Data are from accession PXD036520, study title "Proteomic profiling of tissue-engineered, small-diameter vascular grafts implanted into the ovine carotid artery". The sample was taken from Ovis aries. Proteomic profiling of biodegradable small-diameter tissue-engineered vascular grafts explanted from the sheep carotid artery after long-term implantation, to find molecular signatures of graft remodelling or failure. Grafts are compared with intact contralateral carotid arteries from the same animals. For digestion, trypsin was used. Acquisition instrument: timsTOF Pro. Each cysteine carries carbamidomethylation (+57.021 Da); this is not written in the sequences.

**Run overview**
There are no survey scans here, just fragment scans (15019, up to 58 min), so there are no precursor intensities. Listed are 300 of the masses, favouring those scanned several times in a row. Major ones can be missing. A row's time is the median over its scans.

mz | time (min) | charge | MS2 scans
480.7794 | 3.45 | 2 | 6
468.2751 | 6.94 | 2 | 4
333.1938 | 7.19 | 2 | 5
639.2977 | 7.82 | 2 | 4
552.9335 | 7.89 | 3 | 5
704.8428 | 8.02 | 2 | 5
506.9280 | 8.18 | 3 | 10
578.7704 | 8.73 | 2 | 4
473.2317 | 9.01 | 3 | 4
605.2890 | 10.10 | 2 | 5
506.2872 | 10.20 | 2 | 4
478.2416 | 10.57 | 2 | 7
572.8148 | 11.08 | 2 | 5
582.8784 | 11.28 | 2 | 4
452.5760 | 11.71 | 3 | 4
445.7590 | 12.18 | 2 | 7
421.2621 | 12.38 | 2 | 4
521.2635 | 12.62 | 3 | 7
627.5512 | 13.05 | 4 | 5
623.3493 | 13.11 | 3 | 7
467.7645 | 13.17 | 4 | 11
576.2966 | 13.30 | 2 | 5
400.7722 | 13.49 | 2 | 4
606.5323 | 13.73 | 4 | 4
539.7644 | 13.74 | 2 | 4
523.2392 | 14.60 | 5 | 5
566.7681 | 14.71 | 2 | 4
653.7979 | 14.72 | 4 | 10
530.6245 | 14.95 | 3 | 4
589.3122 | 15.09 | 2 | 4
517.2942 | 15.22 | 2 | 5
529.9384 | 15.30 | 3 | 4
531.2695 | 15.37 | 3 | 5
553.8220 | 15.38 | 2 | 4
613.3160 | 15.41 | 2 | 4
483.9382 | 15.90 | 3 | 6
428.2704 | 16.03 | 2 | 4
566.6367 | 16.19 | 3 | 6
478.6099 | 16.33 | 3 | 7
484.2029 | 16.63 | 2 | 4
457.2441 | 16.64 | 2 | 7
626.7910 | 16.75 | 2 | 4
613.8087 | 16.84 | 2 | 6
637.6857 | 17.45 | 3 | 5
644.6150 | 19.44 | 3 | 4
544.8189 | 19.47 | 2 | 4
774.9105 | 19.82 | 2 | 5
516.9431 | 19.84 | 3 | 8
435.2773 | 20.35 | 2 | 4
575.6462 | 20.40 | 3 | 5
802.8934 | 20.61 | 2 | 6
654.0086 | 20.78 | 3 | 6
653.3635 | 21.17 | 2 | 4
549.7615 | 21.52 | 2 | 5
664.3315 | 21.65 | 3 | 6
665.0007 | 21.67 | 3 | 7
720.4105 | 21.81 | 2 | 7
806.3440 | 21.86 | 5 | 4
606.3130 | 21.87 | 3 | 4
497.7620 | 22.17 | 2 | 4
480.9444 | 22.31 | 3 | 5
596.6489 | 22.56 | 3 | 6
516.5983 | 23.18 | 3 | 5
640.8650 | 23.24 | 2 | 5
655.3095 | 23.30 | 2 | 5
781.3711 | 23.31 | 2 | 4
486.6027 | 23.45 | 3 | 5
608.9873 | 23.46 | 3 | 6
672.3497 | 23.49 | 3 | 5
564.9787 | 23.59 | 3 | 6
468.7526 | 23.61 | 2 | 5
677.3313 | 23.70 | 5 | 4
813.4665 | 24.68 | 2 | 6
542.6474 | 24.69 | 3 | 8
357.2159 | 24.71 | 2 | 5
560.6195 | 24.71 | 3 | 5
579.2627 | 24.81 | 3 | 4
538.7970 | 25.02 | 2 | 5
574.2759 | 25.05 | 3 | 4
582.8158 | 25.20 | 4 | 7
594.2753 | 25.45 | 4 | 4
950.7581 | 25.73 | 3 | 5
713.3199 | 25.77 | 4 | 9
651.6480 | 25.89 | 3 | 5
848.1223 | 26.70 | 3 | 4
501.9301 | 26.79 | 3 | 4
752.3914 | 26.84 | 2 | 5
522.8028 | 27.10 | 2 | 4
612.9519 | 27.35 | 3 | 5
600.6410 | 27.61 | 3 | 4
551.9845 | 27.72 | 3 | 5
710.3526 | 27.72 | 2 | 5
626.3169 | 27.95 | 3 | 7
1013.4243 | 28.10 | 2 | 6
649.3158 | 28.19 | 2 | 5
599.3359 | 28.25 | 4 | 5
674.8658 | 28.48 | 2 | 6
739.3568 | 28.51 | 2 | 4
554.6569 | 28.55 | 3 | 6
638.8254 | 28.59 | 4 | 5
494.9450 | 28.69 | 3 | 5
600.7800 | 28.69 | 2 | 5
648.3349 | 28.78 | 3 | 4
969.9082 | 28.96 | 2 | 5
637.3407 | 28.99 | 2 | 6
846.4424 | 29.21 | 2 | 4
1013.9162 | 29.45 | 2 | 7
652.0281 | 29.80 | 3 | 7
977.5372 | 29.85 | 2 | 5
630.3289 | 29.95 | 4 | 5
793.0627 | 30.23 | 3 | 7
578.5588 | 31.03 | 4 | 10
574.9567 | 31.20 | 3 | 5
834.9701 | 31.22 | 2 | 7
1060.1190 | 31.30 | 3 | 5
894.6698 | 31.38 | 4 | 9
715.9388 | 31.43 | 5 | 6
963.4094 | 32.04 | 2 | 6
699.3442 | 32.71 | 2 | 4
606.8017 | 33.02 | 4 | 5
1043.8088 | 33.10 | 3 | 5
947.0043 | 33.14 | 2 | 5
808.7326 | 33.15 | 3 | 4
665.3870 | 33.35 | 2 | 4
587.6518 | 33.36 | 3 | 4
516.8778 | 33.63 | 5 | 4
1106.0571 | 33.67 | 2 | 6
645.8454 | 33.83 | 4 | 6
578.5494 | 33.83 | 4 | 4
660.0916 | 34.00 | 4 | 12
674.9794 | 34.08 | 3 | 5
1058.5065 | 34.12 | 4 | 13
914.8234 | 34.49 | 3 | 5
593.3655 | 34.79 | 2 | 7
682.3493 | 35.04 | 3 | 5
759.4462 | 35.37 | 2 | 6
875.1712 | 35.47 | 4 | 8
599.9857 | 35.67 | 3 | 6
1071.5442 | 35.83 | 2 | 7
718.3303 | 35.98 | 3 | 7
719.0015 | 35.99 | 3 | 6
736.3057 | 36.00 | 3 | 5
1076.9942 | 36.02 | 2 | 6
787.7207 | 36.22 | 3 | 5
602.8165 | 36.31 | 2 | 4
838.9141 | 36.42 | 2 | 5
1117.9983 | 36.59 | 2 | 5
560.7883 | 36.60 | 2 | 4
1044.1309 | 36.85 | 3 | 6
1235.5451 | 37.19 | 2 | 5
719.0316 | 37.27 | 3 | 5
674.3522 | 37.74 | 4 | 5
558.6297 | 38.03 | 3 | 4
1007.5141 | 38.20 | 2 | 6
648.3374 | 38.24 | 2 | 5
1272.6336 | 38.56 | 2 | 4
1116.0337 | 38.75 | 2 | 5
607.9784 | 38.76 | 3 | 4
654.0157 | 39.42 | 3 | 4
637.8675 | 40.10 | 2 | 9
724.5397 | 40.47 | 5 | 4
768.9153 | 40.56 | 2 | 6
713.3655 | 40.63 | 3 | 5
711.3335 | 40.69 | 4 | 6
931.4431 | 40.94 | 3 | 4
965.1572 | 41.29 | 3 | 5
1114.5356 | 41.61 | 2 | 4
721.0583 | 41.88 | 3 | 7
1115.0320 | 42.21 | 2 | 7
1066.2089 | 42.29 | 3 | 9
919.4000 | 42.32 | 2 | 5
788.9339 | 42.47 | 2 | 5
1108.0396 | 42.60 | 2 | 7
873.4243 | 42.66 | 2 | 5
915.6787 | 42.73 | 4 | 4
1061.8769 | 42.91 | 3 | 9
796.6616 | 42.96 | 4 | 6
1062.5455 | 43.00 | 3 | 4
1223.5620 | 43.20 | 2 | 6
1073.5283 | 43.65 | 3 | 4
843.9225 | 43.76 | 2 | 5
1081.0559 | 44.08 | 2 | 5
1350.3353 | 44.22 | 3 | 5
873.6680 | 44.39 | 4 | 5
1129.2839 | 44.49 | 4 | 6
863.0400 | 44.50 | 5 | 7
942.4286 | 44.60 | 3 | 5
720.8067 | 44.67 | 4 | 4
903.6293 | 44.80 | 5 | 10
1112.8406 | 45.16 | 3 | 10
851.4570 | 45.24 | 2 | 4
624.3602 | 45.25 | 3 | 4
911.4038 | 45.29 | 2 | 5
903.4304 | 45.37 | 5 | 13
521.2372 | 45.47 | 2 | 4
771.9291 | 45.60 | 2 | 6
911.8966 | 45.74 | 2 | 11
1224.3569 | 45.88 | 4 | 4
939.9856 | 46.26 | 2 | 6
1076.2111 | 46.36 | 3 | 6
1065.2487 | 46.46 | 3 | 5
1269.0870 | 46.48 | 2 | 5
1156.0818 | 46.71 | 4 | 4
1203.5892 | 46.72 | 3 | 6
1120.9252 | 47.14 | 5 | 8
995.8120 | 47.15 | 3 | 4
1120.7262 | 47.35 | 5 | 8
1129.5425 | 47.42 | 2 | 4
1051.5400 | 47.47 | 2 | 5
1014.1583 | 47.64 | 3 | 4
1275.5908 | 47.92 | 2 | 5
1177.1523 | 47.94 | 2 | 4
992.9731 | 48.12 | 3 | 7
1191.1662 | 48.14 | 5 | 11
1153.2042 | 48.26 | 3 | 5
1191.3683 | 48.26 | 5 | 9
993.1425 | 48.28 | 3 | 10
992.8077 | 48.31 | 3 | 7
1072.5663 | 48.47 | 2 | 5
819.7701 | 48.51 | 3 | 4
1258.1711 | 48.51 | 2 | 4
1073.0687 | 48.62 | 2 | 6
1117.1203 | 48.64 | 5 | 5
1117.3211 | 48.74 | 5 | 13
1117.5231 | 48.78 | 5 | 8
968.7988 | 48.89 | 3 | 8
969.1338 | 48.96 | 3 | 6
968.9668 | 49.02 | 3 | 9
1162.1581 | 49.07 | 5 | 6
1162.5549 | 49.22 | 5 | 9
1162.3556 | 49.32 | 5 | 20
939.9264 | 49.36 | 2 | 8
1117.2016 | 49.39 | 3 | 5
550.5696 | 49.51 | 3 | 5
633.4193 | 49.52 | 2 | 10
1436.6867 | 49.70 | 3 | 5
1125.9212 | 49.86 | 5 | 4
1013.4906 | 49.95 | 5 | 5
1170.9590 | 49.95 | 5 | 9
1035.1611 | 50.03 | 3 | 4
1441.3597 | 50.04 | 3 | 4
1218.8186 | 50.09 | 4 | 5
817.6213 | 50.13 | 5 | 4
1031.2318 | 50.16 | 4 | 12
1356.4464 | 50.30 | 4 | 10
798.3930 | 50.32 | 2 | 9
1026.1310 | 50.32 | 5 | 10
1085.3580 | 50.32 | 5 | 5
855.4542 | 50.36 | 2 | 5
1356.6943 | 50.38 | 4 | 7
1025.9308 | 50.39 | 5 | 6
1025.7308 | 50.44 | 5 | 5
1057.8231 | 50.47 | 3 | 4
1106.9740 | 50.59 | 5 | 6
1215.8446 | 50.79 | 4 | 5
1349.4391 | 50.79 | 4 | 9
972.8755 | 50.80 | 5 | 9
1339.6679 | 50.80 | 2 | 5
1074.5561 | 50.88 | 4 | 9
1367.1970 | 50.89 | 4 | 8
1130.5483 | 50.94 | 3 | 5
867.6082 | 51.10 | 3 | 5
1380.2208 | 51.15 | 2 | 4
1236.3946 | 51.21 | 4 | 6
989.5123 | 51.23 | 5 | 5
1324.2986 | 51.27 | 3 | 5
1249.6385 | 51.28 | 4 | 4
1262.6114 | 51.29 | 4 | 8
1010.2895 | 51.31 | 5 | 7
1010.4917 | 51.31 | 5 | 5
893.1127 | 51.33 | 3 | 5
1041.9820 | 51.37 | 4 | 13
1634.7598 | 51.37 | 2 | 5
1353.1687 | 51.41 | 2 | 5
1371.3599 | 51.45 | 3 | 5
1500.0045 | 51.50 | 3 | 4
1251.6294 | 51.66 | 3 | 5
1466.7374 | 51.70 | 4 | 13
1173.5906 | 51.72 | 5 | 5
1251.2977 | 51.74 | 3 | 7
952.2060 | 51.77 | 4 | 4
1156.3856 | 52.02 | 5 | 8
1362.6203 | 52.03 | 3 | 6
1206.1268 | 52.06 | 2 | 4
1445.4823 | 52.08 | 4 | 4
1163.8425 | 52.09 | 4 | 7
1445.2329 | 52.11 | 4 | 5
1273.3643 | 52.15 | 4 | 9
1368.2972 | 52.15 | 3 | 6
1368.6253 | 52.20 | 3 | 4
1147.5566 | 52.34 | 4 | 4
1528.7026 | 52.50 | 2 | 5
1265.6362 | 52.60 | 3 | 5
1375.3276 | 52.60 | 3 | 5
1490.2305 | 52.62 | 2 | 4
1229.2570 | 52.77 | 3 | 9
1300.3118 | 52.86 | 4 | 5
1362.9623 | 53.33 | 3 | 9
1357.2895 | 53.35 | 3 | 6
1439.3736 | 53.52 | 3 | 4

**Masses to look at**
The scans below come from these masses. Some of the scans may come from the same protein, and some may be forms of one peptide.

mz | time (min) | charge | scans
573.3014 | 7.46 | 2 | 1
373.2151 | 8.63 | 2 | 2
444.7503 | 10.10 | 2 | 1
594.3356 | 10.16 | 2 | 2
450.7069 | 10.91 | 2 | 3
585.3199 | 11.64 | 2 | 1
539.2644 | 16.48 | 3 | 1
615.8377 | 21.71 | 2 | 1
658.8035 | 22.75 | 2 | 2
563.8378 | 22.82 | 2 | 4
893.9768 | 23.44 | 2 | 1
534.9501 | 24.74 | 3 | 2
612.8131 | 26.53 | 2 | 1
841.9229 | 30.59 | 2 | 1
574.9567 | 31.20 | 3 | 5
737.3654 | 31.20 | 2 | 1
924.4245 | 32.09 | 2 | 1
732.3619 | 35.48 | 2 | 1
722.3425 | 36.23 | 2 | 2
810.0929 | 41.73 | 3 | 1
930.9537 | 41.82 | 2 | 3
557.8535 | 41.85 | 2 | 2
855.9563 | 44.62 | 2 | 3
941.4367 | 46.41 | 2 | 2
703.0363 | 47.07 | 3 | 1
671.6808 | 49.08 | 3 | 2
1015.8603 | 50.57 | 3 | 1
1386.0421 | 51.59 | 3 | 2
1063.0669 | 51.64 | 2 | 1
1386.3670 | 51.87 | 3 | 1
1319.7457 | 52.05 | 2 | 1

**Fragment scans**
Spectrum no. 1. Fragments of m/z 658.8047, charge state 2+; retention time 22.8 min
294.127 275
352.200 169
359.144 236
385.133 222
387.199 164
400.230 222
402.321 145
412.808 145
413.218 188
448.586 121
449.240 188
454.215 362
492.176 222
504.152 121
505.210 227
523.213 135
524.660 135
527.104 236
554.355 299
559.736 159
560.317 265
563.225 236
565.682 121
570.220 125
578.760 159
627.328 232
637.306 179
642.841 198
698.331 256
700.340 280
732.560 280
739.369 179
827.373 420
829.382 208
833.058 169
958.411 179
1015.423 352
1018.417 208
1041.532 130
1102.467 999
Possible identities:
  TLSGMESYCIR - 0.99
Matched peaks:
- y9, 1102.47
- y6, 827.37
- y8, 1015.42
- y5, 698.33
- y7, 958.41

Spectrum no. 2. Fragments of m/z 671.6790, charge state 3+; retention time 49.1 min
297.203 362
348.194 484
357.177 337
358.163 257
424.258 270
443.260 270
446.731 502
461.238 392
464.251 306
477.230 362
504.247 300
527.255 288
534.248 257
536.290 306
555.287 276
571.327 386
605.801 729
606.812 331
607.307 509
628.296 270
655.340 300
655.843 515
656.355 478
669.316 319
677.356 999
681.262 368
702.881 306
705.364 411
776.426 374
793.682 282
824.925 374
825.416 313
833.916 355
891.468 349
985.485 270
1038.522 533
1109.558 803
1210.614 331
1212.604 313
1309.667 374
Possible identities:
  SFLENLVTAFDVGSEKTR - 0.99
Matched peaks:
- y6, 677.36
- y10, 1109.56
- y11++, 605.80
- y9, 1038.52
- b3, 348.19
- y7, 776.43
- y15-NH3++, 824.93
- y12, 1309.67
- b4, 477.23
- y8, 891.47
- int. LEN, 357.18
- y11, 1210.61
- y13-H2O++, 702.88
- int. FLEN, 504.25
- y12++, 655.34
- y10++, 555.29

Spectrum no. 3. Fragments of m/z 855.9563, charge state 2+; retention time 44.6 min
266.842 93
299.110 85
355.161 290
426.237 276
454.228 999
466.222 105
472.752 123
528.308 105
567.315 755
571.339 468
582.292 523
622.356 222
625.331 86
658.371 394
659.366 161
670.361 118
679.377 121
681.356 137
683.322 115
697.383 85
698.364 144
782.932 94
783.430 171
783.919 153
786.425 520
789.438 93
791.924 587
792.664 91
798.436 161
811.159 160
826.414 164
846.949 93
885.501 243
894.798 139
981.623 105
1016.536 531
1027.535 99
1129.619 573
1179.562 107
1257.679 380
Possible identities:
  GAPEVQLMVQSPWLR - 0.99
Matched peaks:
- b5, 454.23
- int. PEVQL, 567.32
- y13++, 791.92
- y9, 1129.62
- y8, 1016.54
- b6, 582.29
- y6, 786.43
- y4, 571.34
- y5, 658.37
- y10, 1257.68
- b4, 355.16
- a5, 426.24
- y7, 885.50
- y13-H2O++ iso1, 783.43
- b8, 826.41
- y11-NH3++, 670.36
- y13-H2O++, 782.93
- precursor-H2O++, 846.95

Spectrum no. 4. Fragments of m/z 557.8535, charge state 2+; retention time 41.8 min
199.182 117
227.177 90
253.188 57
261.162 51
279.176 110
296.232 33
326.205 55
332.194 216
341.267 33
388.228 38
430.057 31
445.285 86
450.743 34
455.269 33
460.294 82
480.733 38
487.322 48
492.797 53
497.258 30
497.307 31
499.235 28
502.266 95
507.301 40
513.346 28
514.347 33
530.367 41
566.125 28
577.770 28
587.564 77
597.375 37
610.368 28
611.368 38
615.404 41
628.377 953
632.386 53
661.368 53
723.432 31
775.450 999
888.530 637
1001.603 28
Possible identities:
  LLLFAPSVVR - 0.99
Matched peaks:
- y7, 775.45
- y6, 628.38
- y8, 888.53
- a2, 199.18
- y5++, 279.18
- b2, 227.18
- int. LLFA, 445.29
- y4, 460.29
- y9-NH3++, 492.80
- int. LF, 261.16
- b4, 487.32
- y7++, 388.23
- y6-H2O, 610.37
- y9, 1001.60

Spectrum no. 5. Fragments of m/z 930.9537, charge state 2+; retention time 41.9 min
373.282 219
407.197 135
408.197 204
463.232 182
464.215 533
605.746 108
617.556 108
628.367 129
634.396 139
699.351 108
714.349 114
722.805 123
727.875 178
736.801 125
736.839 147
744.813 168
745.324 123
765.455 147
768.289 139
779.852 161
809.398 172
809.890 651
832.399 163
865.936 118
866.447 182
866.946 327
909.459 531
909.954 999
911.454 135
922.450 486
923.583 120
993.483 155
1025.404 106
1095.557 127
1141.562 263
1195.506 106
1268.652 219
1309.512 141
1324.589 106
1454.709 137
Possible identities: unknown

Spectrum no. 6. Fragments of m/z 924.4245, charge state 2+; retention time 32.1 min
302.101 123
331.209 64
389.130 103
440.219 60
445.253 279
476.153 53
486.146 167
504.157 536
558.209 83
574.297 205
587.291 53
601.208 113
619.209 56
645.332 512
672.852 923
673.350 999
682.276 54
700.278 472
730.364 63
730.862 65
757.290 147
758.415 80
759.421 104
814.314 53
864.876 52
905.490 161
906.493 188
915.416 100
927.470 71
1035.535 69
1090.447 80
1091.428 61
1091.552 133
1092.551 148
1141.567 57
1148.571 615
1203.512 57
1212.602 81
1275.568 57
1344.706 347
Possible identities:
  ADDSDPVGGEFLAEGGGVR - 0.99
Matched peaks:
- y14++ iso1, 673.35
- y14++, 672.85
- y12, 1148.57
- b5, 504.16
- y7, 645.33
- b7, 700.28
- y14, 1344.71
- y5, 445.25
- y6, 574.30
- b5-H2O, 486.15
- y9, 905.49
- y11 iso1, 1092.55
- b8, 757.29
- y11, 1091.55
- b3, 302.10
- b6, 601.21
- b4, 389.13
- precursor-H2O++, 915.42
- y8, 758.42
- b11, 1090.45
- y15++ iso1, 730.86
- y3, 331.21
- y15++, 730.36
- b12, 1203.51
- b7-H2O, 682.28
- b9, 814.31

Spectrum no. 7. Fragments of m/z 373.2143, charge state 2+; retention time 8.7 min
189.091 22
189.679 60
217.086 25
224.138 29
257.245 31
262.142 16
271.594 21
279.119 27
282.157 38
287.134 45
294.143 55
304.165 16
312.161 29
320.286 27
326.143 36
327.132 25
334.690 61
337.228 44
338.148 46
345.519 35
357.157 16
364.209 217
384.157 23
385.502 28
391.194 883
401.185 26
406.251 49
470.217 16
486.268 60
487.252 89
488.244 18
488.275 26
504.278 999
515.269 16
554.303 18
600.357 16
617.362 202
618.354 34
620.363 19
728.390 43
Possible identities:
  AVALSER - 0.75
  none of these - 0.25
Matched peaks:
- y4, 504.28
- y3, 391.19
- precursor-H2O++, 364.21
- y4-NH3, 487.25
- y4-H2O, 486.27
- y2-NH3, 287.13
- b4-H2O, 337.23
- b3-H2O, 224.14
- y2, 304.17

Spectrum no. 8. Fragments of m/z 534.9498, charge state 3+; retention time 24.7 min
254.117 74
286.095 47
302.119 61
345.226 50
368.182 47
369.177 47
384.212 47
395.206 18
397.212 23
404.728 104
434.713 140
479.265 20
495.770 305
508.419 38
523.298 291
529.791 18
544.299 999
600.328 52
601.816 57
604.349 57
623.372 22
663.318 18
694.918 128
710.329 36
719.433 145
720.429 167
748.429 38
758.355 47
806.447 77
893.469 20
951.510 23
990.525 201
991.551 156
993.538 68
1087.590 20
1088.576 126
Possible identities:
  ITWDPPSSPVKGYR - 0.99
Matched peaks:
- y10++, 544.30
- y9++, 495.77
- y4, 523.30
- y9, 990.53
- y6, 719.43
- y7, 806.45
- y11++, 601.82
- int. PPSS, 369.18
- y8, 893.47
- y10, 1087.59
- y3, 395.21

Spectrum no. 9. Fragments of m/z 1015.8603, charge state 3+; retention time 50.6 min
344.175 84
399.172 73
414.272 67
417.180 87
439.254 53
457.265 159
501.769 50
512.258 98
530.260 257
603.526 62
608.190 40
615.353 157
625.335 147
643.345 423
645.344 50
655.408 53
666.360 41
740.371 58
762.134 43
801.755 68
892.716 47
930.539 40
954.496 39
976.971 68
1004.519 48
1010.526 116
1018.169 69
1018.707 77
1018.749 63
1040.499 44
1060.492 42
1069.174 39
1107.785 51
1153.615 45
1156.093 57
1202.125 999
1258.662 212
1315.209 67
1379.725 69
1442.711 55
Possible identities:
  WTELLPLIQQYEVVRLDDCGLTEVR - 0.90
Matched peaks:
- y20++, 1202.13
- b5, 643.35
- b4, 530.26
- y21++, 1258.66
- int. TELL, 457.27
- a5, 615.35
- b5-H2O, 625.34
- b4-H2O, 512.26
- b3, 417.18
- b3-H2O, 399.17
- y23++, 1379.73
- y22++, 1315.21
- y19++, 1153.62
- y17++, 1040.50

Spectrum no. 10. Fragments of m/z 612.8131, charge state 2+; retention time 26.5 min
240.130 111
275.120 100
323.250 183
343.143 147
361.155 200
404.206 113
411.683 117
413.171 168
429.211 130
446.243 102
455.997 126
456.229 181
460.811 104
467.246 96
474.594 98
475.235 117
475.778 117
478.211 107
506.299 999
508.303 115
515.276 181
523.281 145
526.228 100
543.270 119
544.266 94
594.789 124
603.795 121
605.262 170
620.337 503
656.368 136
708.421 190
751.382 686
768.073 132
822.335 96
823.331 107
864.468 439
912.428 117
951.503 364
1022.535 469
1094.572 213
Possible identities:
  MAASLMNPYVK - 0.99
Matched peaks:
- y4, 506.30
- y6, 751.38
- y5, 620.34
- y9, 1022.54
- y7, 864.47
- y8, 951.50
- b4, 361.16
- b5-H2O, 456.23
- b4-H2O, 343.14
- y8-H2O++, 467.25

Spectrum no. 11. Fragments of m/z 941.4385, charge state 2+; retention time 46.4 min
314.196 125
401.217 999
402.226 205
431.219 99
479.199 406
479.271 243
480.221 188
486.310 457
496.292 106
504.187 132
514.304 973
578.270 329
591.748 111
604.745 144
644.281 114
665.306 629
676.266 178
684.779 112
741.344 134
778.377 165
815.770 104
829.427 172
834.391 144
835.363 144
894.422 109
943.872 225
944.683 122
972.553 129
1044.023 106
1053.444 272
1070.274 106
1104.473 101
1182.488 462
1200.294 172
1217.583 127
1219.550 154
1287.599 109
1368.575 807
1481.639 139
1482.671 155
Possible identities:
  TLWLWECDLSVSGCR - 0.99
Matched peaks:
- b3, 401.22
- b4, 514.30
- y11, 1368.58
- y6, 665.31
- y10, 1182.49
- a4, 486.31
- y4, 479.20
- y5, 578.27
- y9, 1053.44
- y11-NH3++, 676.27
- b6, 829.43
- y7, 778.38
- y12, 1481.64
- y12++, 741.34
- b9, 1217.58
- y11++, 684.78
- y10++, 591.75
- b4-H2O, 496.29
- b8, 1104.47

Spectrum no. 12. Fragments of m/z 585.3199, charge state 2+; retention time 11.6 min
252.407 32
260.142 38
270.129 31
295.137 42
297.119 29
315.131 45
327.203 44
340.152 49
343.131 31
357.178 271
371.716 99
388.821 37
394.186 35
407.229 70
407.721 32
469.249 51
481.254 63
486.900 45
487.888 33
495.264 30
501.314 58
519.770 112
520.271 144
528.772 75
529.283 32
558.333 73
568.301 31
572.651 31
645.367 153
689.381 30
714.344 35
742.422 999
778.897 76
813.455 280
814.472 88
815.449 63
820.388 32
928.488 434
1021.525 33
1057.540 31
Possible identities:
  LQDAPSGQVVR - 0.99
Matched peaks:
- y7, 742.42
- y9, 928.49
- y8, 813.46
- b3, 357.18
- y6, 645.37
- y10-NH3++, 520.27
- y10-H2O++, 519.77
- y7++, 371.72
- y10++, 528.77
- y5, 558.33
- y8++, 407.23
- y4, 501.31
- b3-NH3, 340.15
- int. QDA, 315.13
- int. QVV, 327.20

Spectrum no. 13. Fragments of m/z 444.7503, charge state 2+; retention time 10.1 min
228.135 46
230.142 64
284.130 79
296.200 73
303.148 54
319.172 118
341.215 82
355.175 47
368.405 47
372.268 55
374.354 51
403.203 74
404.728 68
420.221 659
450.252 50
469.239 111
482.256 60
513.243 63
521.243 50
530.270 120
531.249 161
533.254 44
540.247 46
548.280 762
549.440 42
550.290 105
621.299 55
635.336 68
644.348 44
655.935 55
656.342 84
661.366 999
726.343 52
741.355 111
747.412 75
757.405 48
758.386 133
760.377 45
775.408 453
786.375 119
Possible identities:
  LNLQTGSR - 0.99
Matched peaks:
- y6, 661.37
- y5, 548.28
- y4, 420.22
- y7, 775.41
- y5-NH3, 531.25
- y7-NH3, 758.39
- y5-H2O, 530.27
- y3, 319.17
- b3, 341.22
- y7-H2O, 757.41
- b2, 228.14

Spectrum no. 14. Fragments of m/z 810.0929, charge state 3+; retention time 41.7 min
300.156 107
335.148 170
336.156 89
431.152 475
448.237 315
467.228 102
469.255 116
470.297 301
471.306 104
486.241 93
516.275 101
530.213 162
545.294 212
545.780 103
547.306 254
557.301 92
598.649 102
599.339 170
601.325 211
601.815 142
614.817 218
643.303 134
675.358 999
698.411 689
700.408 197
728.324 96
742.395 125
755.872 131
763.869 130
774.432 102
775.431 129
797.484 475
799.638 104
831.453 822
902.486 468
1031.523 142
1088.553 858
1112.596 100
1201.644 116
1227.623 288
Possible identities:
  DLKELVVSNNDIGEAGVQVLCR - 0.99
Matched peaks:
- y5, 675.36
- y10, 1088.55
- y7, 831.45
- b6, 698.41
- int. SNND, 431.15
- b7, 797.48
- y8, 902.49
- y3, 448.24
- int. KELV, 470.30
- b11, 1227.62
- y4, 547.31
- y11++, 601.33
- y2, 335.15
- b5, 599.34
- y9, 1031.52
- y14-H2O++, 763.87
- y11, 1201.64
- int. IGE, 300.16
- y6, 774.43
- y9++, 516.28
- b10, 1112.60

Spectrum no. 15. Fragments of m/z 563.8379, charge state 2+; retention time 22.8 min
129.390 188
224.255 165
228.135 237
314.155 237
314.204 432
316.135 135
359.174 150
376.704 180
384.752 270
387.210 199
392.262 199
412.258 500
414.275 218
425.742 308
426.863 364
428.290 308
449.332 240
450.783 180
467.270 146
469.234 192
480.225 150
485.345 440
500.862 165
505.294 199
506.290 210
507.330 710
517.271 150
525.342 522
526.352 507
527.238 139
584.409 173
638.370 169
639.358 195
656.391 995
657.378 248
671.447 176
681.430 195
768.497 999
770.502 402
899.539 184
Possible identities:
  VQMPSVKLPK - 0.99
Matched peaks:
- y7, 768.50
- int. PSVKL, 525.34
- int. PSVK, 412.26
- y4, 485.35
- int. SVKL, 428.29
- y7++, 384.75
- b2, 228.14
- y9-H2O++, 505.29
- y8, 899.54
- b7-H2O++, 376.70
- y6, 671.45
- y5, 584.41
- b3, 359.17
- int. MPS, 316.14

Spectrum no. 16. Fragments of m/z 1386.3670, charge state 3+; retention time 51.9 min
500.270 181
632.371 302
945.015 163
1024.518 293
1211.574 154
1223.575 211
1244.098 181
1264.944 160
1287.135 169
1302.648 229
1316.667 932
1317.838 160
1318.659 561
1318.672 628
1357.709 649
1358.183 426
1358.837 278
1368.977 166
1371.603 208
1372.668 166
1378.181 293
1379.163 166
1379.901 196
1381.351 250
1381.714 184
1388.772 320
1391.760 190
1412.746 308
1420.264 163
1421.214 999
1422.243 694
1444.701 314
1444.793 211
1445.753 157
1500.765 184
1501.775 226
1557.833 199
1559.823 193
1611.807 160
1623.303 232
Possible identities:
  ETLKELSLAGN(deam)GLGDEGAQLLCESLLQPGCQLESLWVK - 0.40
  none of these - 0.60
Matched peaks:
- b27++, 1421.21
- y11, 1316.67
- y12, 1444.70
- y5, 632.37
- y24-H2O++, 1378.18
- y13, 1557.83
- y27++, 1500.77
- b24++, 1244.10

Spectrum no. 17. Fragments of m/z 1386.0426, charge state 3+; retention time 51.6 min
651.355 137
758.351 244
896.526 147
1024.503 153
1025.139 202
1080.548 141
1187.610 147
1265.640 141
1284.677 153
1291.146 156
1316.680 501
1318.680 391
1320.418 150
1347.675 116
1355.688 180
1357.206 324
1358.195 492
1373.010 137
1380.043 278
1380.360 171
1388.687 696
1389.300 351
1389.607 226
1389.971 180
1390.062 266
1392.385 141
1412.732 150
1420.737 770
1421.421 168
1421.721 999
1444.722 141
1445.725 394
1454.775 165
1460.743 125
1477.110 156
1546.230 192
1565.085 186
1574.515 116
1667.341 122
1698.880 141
Possible identities:
  ETLKELSLAGNGLGDEGAQLLCESLLQPGCQLESLWVK - 0.60
  none of these - 0.40
Matched peaks:
- b27++, 1420.74
- y11, 1316.68
- precursor-H2O+++, 1380.04
- precursor-NH3+++, 1380.36
- b25-H2O++, 1291.15
- b8-H2O, 896.53
- y18++, 1080.55
- y12, 1444.72
- b28-NH3++, 1460.74
- b26-H2O++, 1347.68

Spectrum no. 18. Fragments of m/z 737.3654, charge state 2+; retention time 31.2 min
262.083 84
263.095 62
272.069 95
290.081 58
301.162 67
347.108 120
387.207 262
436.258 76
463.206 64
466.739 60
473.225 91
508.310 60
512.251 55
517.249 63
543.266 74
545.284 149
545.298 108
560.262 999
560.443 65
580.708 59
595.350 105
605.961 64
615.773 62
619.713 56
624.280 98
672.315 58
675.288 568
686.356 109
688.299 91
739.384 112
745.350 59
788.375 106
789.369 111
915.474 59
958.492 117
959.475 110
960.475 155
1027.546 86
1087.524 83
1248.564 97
Possible identities:
  LLCEGLLDPQCR - 0.99
Matched peaks:
- y4, 560.26
- y5, 675.29
- b3, 387.21
- b6, 686.36
- y6, 788.38
- y10++, 624.28
- int. CE-H2O, 272.07
- y9, 1087.52
- y3, 463.21
- y10-NH3++, 615.77
- int. CE, 290.08
- y11-NH3++, 672.32

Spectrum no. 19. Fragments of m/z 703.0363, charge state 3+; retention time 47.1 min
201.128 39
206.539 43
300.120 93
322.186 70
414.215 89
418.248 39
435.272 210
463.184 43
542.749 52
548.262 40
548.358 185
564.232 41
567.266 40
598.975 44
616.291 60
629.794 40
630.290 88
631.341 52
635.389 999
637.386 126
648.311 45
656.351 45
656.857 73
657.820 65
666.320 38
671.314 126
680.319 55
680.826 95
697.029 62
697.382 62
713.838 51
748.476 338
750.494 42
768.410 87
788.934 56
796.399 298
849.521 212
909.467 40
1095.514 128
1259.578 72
Possible identities:
  YLHPDGLPSDYTISILFR - 0.99
Matched peaks:
- y5, 635.39
- y6, 748.48
- b7, 796.40
- y7, 849.52
- y3, 435.27
- y4, 548.36
- b10, 1095.51
- b12-H2O++, 671.31
- int. PSD, 300.12
- b3, 414.22
- a7, 768.41
- y2, 322.19
- precursor-H2O+++, 697.03
- b12++, 680.32
- y11++, 656.35
- int. PSDY, 463.18
- int. PSDYT, 564.23
- b11++, 629.79
- b10++, 548.26
- y3-NH3, 418.25

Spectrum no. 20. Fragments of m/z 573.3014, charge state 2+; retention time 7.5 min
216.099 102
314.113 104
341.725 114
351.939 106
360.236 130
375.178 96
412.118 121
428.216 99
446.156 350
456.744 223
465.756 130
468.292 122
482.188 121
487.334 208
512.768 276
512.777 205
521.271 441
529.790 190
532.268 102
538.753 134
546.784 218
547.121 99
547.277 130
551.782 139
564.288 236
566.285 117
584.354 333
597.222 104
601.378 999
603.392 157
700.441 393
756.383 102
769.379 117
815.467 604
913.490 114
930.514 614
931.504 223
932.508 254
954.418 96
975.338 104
Possible identities:
  SQDDVNKIAR - 0.99
Matched peaks:
- y5, 601.38
- y8, 930.51
- y7, 815.47
- y9-NH3++, 521.27
- y6, 700.44
- b4, 446.16
- y5-NH3, 584.35
- precursor-H2O++, 564.29
- y8-H2O++, 456.74
- y4, 487.33
- y9++, 529.79
- y8++, 465.76
- y8-NH3, 913.49
- b2, 216.10

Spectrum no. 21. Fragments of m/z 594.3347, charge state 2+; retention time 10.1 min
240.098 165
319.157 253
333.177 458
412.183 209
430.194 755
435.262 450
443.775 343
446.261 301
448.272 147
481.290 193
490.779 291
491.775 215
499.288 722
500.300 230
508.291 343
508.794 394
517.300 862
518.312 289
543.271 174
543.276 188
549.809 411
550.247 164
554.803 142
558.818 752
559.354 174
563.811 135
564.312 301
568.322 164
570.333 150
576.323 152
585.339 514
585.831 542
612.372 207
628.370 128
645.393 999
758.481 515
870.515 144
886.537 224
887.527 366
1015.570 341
Possible identities:
  ATEQLKALGEK - 0.99
Matched peaks:
- y6, 645.39
- y5, 517.30
- b4, 430.19
- y10++, 558.82
- y5-H2O, 499.29
- y7, 758.48
- y3, 333.18
- y8-NH3++, 435.26
- y10-H2O++, 549.81
- y9++ iso1, 508.79
- y8++, 443.78
- y9++, 508.29
- y9, 1015.57
- y4, 446.26
- y8, 886.54
- b4-H2O, 412.18
- b5, 543.28
- y6-NH3, 628.37

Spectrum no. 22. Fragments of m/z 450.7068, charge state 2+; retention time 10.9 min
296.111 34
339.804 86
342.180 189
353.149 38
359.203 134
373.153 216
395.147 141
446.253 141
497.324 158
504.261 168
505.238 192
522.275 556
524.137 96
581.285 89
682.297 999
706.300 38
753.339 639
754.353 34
Possible identities:
  FACYSPR - 0.99
Matched peaks:
- y5, 682.30
- y6, 753.34
- y4, 522.28
- y4-NH3, 505.24
- y3-NH3, 342.18
- y4-H2O, 504.26
- y3, 359.20

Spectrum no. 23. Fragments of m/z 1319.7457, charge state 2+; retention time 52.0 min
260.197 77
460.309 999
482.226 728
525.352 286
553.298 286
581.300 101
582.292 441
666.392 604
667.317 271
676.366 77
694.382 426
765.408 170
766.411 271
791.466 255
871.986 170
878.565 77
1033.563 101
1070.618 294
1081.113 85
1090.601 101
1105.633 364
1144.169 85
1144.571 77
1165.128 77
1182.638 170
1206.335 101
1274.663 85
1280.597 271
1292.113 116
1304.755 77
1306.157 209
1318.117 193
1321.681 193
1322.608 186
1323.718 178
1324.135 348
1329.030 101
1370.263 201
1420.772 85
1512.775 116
Possible identities:
  (pyro)-QLEQVIAINLLPSRDTQYLSLIK - 0.90
Matched peaks:
- y4, 460.31
- b4, 482.23
- b6, 694.38
- b10, 1105.63
- y19-NH3++, 1070.62
- a5, 553.30
- y11, 1323.72
- b7, 765.41
- y15-H2O++, 871.99
- b5, 581.30
- b18++, 1033.56
- y12, 1420.77
- y2, 260.20
- b6-H2O, 676.37

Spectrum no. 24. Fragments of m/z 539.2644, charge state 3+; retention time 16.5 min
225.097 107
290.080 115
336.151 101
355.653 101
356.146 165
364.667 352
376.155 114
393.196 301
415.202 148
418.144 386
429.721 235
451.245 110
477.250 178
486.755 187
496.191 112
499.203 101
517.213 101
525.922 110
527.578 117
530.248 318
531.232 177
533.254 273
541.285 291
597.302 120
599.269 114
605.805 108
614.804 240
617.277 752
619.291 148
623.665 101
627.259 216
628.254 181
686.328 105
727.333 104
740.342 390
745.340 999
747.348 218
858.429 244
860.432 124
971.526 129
Possible identities:
  QVCEQLIQSHMSR - 0.99
Matched peaks:
- y6, 745.34
- y5, 617.28
- b6-H2O, 740.34
- int. CEQ, 418.14
- y6-NH3++, 364.67
- y4, 530.25
- y3, 393.20
- y9-H2O++, 541.29
- precursor-H2O+++, 533.25
- y7, 858.43
- y10++, 614.80
- y7++, 429.72
- b5-H2O, 627.26
- y8-H2O++, 477.25
- y8, 971.53
- int. CE, 290.08
- y5-H2O, 599.27
- y10-H2O++, 605.81
- y6-H2O, 727.33
- b4-H2O, 499.20
- b4, 517.21

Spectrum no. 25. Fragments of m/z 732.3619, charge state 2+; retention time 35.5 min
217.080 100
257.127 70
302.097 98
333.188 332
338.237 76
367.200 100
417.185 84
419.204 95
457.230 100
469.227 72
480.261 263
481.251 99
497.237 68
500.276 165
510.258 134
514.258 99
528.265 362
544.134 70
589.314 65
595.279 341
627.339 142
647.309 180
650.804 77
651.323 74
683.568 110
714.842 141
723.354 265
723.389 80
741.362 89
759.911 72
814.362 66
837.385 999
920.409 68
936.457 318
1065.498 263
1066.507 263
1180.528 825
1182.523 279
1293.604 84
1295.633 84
Possible identities:
  GLIDEVNQDFTGR - 0.99
Matched peaks:
- y7, 837.39
- y10, 1180.53
- b5, 528.27
- y5, 595.28
- y3, 333.19
- y8, 936.46
- y6, 723.35
- y4, 480.26
- y9, 1065.50
- y9 iso1, 1066.51
- y11++, 647.31
- a5, 500.28
- b6, 627.34
- b5-H2O, 510.26
- int. IDEV, 457.23
- y7++, 419.20
- y11, 1293.60

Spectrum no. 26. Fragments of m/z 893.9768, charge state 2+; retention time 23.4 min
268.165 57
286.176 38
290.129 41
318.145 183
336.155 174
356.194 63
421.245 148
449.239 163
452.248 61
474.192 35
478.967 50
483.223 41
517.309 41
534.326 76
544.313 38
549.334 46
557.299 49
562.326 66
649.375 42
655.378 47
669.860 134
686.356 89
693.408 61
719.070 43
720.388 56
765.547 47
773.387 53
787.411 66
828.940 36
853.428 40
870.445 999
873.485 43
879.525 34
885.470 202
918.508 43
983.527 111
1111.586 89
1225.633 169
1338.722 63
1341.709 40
Possible identities:
  YTAILNQIPSHSTSVR - 0.99
Matched peaks:
- y8, 870.45
- precursor-NH3++, 885.47
- b3-H2O, 318.15
- b3, 336.16
- y11, 1225.63
- b4, 449.24
- a4, 421.25
- y12++, 669.86
- y9, 983.53
- y6, 686.36
- y10, 1111.59
- a5, 534.33
- b5, 562.33
- int. LNQ, 356.19
- y12, 1338.72
- int. TAI-H2O, 268.17
- y7, 773.39
- y8-NH3, 853.43
- int. TAI, 286.18
- b5-H2O, 544.31

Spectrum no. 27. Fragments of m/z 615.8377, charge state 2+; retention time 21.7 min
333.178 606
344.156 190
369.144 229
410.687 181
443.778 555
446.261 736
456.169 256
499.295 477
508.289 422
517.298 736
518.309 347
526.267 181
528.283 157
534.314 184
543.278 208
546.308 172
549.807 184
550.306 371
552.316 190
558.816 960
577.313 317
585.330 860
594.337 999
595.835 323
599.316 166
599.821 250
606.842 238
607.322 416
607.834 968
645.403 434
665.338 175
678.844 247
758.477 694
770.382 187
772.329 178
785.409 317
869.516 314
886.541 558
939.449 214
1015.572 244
Relative to scan 21, the neutral mass is about 43.01 Da heavier. Recurring here: scan 21's y5, y6, y7, y8, y8++, y9, y9++ and y10++.
Possible identities:
  (carb)-ATEQLKALGEK - 0.75
  none of these - 0.25
Matched peaks:
- y10++, 558.82
- y4, 446.26
- y5, 517.30
- y7, 758.48
- y3, 333.18
- y8, 886.54
- y8++, 443.78
- y5-H2O, 499.30
- y6, 645.40
- y9++, 508.29
- precursor-NH3++, 607.32
- y10-NH3++, 550.31
- b7, 785.41
- y8-NH3, 869.52
- b4-NH3, 456.17
- y9, 1015.57
- precursor-H2O++, 606.84
- y10-H2O++, 549.81

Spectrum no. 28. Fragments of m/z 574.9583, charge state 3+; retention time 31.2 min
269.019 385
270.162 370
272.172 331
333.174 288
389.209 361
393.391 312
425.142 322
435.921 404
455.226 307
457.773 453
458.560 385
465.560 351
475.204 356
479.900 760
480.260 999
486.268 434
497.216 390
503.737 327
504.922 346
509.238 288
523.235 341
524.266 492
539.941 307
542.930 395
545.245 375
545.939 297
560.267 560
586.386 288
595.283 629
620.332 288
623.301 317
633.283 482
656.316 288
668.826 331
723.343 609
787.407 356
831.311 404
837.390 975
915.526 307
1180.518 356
Compared with scan 25, the neutral mass is about 259.14 Da heavier. Shared peaks include scan 25's y4, y5, y6, y7 and y10. Moved by the same mass: scan 25's b5 to 787.41 (b7 here).
Possible identities:
  MKGLIDEVNQDFTGR - 0.90
Matched peaks:
- y4, 480.26
- y7, 837.39
- y5, 595.28
- y6, 723.34
- b7, 787.41
- y10, 1180.52
- b5++, 272.17

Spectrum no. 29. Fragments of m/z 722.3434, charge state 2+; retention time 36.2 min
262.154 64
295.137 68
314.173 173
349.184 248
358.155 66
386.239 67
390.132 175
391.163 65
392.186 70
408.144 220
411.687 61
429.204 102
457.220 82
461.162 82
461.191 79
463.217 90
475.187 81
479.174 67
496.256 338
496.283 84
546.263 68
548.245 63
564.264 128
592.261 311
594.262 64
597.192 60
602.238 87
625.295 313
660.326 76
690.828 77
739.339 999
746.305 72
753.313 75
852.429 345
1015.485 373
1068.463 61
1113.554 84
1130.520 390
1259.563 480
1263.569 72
Possible identities:
  AIEDYINEFSSR - 0.99
Matched peaks:
- y6, 739.34
- y10, 1259.56
- y9, 1130.52
- y8, 1015.49
- y7, 852.43
- y4, 496.26
- y5, 625.30
- b5, 592.26
- y3, 349.18
- int. EDY, 408.14
- int. EDY-H2O, 390.13
- b3, 314.17
- b4, 429.20
- int. DYI, 392.19
- int. NEF, 391.16
- y2, 262.15

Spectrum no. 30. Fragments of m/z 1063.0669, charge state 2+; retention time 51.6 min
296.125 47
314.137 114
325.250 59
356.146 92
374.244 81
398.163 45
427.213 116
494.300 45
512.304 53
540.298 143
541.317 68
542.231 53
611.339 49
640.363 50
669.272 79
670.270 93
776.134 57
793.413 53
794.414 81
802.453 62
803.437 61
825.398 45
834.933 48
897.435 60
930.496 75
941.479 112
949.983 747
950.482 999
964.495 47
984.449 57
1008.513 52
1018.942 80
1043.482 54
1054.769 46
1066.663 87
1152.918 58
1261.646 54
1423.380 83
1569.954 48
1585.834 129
Possible identities:
  ILPDTPEEPFALWEILNK - 0.60
  none of these - 0.40
Matched peaks:
- y16++ iso1, 950.48
- y16++, 949.98
- b5, 540.30
- y13, 1585.83
- int. PDT, 314.14
- y16-NH3++, 941.48
- int. PEE, 356.15
- y3, 374.24
- int. PDTPEE, 669.27
- y6, 802.45
- y13++, 793.41
- y14-H2O++, 834.93
- int. PDT-H2O, 296.13

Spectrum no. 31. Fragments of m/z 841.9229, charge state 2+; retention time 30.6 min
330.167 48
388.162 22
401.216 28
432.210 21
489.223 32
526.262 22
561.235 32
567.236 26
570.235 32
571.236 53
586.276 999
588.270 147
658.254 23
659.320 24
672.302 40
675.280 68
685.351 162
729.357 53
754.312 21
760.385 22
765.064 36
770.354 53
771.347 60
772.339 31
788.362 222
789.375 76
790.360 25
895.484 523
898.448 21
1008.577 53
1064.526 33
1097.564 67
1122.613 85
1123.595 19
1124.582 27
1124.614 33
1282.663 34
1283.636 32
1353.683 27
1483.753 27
Possible identities:
  TVEACNLPIVPGPCR - 0.99
Matched peaks:
- y5, 586.28
- y8, 895.48
- b7, 788.36
- y6, 685.35
- y10, 1122.61
- b6, 675.28
- b10, 1097.56
- b7-NH3, 771.35
- b7-H2O, 770.35
- y9, 1008.58
- b3, 330.17
- y11, 1282.66
- b5, 561.24
- y4, 489.22
- y12, 1353.68
- b6-NH3, 658.25
- y3, 432.21

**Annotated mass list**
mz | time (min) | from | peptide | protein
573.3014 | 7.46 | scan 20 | SQDDVNKIAR | COL14A1
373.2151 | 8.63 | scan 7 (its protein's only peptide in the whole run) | AVALSER (uncertain) | Uncharacterized protein (A0A6P3EJ21), if the peptide is right (rests on one peptide)
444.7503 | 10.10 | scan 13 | LNLQTGSR | C4a anaphylatoxin (A0A836CVH6)
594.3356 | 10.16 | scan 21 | ATEQLKALGEK | APOA1
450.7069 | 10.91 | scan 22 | FACYSPR | C4a anaphylatoxin (A0A836CVH6)
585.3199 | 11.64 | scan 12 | LQDAPSGQVVR | C4a anaphylatoxin (A0A836CVH6)
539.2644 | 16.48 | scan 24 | QVCEQLIQSHMSR | COL14A1
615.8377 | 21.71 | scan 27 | (carb)-ATEQLKALGEK (uncertain) | APOA1, if the peptide is right
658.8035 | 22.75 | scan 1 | TLSGMESYCIR | T-complex protein 1 subunit delta (A0A6P3YKL2)
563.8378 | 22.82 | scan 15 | VQMPSVKLPK | PDZ domain-containing protein (A0A835ZS56)
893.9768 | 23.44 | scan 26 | YTAILNQIPSHSTSVR | COL14A1
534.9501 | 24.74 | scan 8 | ITWDPPSSPVKGYR | COL14A1
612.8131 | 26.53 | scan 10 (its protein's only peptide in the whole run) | MAASLMNPYVK | ATP synthase peripheral stalk subunit OSCP, mitochondrial (A0A836D8K3) (rests on one peptide)
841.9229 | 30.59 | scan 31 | TVEACNLPIVPGPCR | a variant or close relative of Kinesin-like protein (A0A836A9J8)
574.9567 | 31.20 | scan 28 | MKGLIDEVNQDFTGR | Fibrinogen alpha chain (A0A835ZZ97)
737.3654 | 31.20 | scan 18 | LLCEGLLDPQCR | RNH1
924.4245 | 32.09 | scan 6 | ADDSDPVGGEFLAEGGGVR | Fibrinogen alpha chain (A0A835ZZ97)
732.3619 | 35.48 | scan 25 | GLIDEVNQDFTGR | Fibrinogen alpha chain (A0A835ZZ97)
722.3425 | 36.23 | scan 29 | AIEDYINEFSSR | Complement component C9 (A0A835ZRX6)
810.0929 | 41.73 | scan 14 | DLKELVVSNNDIGEAGVQVLCR | RNH1
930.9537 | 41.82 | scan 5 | unknown | -
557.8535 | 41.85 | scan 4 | LLLFAPSVVR | C4a anaphylatoxin (A0A836CVH6)
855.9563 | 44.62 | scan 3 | GAPEVQLMVQSPWLR | C4a anaphylatoxin (A0A836CVH6)
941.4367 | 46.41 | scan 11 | TLWLWECDLSVSGCR | RNH1
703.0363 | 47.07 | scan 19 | YLHPDGLPSDYTISILFR | COL14A1
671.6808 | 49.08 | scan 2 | SFLENLVTAFDVGSEKTR | COL14A1
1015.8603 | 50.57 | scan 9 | WTELLPLIQQYEVVRLDDCGLTEVR | RNH1
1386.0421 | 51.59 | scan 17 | ETLKELSLAGNGLGDEGAQLLCESLLQPGCQLESLWVK (uncertain) | RNH1, if the peptide is right
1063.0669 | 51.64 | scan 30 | ILPDTPEEPFALWEILNK (uncertain) | COL14A1, if the peptide is right
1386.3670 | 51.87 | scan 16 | ETLKELSLAGN(deam)GLGDEGAQLLCESLLQPGCQLESLWVK (only a guess) | RNH1, if the peptide is right
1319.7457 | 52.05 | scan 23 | (pyro)-QLEQVIAINLLPSRDTQYLSLIK | Fibrinogen alpha chain (A0A835ZZ97)

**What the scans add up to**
- Scans 2, 8, 19, 20, 24 and 26: 6 peptides of Collagen type XIV alpha 1 chain (COL14A1, A0AC11D2D4). These scans cover residues 187-204, 856-869, 1155-1164, 1285-1302 and 1631-1659 of its 1887 residues. Scan 30 may belong here too.
- Scans 3, 4, 12, 13 and 22: 5 peptides of C4a anaphylatoxin (JEQ12_010475, A0A836CVH6). These scans cover residues 23-32, 43-53, 104-118, 588-595 and 1614-1620 of its 1742 residues.
- Scans 6, 23, 25 and 28: 4 peptides of Fibrinogen alpha chain (JEQ12_007053, A0A835ZZ97). These scans cover residues 46-64, 99-113 and 232-254 of its 655 residues.
- Scans 9, 11, 14 and 18: 4 peptides of Ribonuclease/angiogenin inhibitor 1 (RNH1, A0AC11CXZ0). These scans cover residues 74-98, 186-197, 225-246 and 314-328 of its 515 residues. Scans 16 and 17 may belong here too.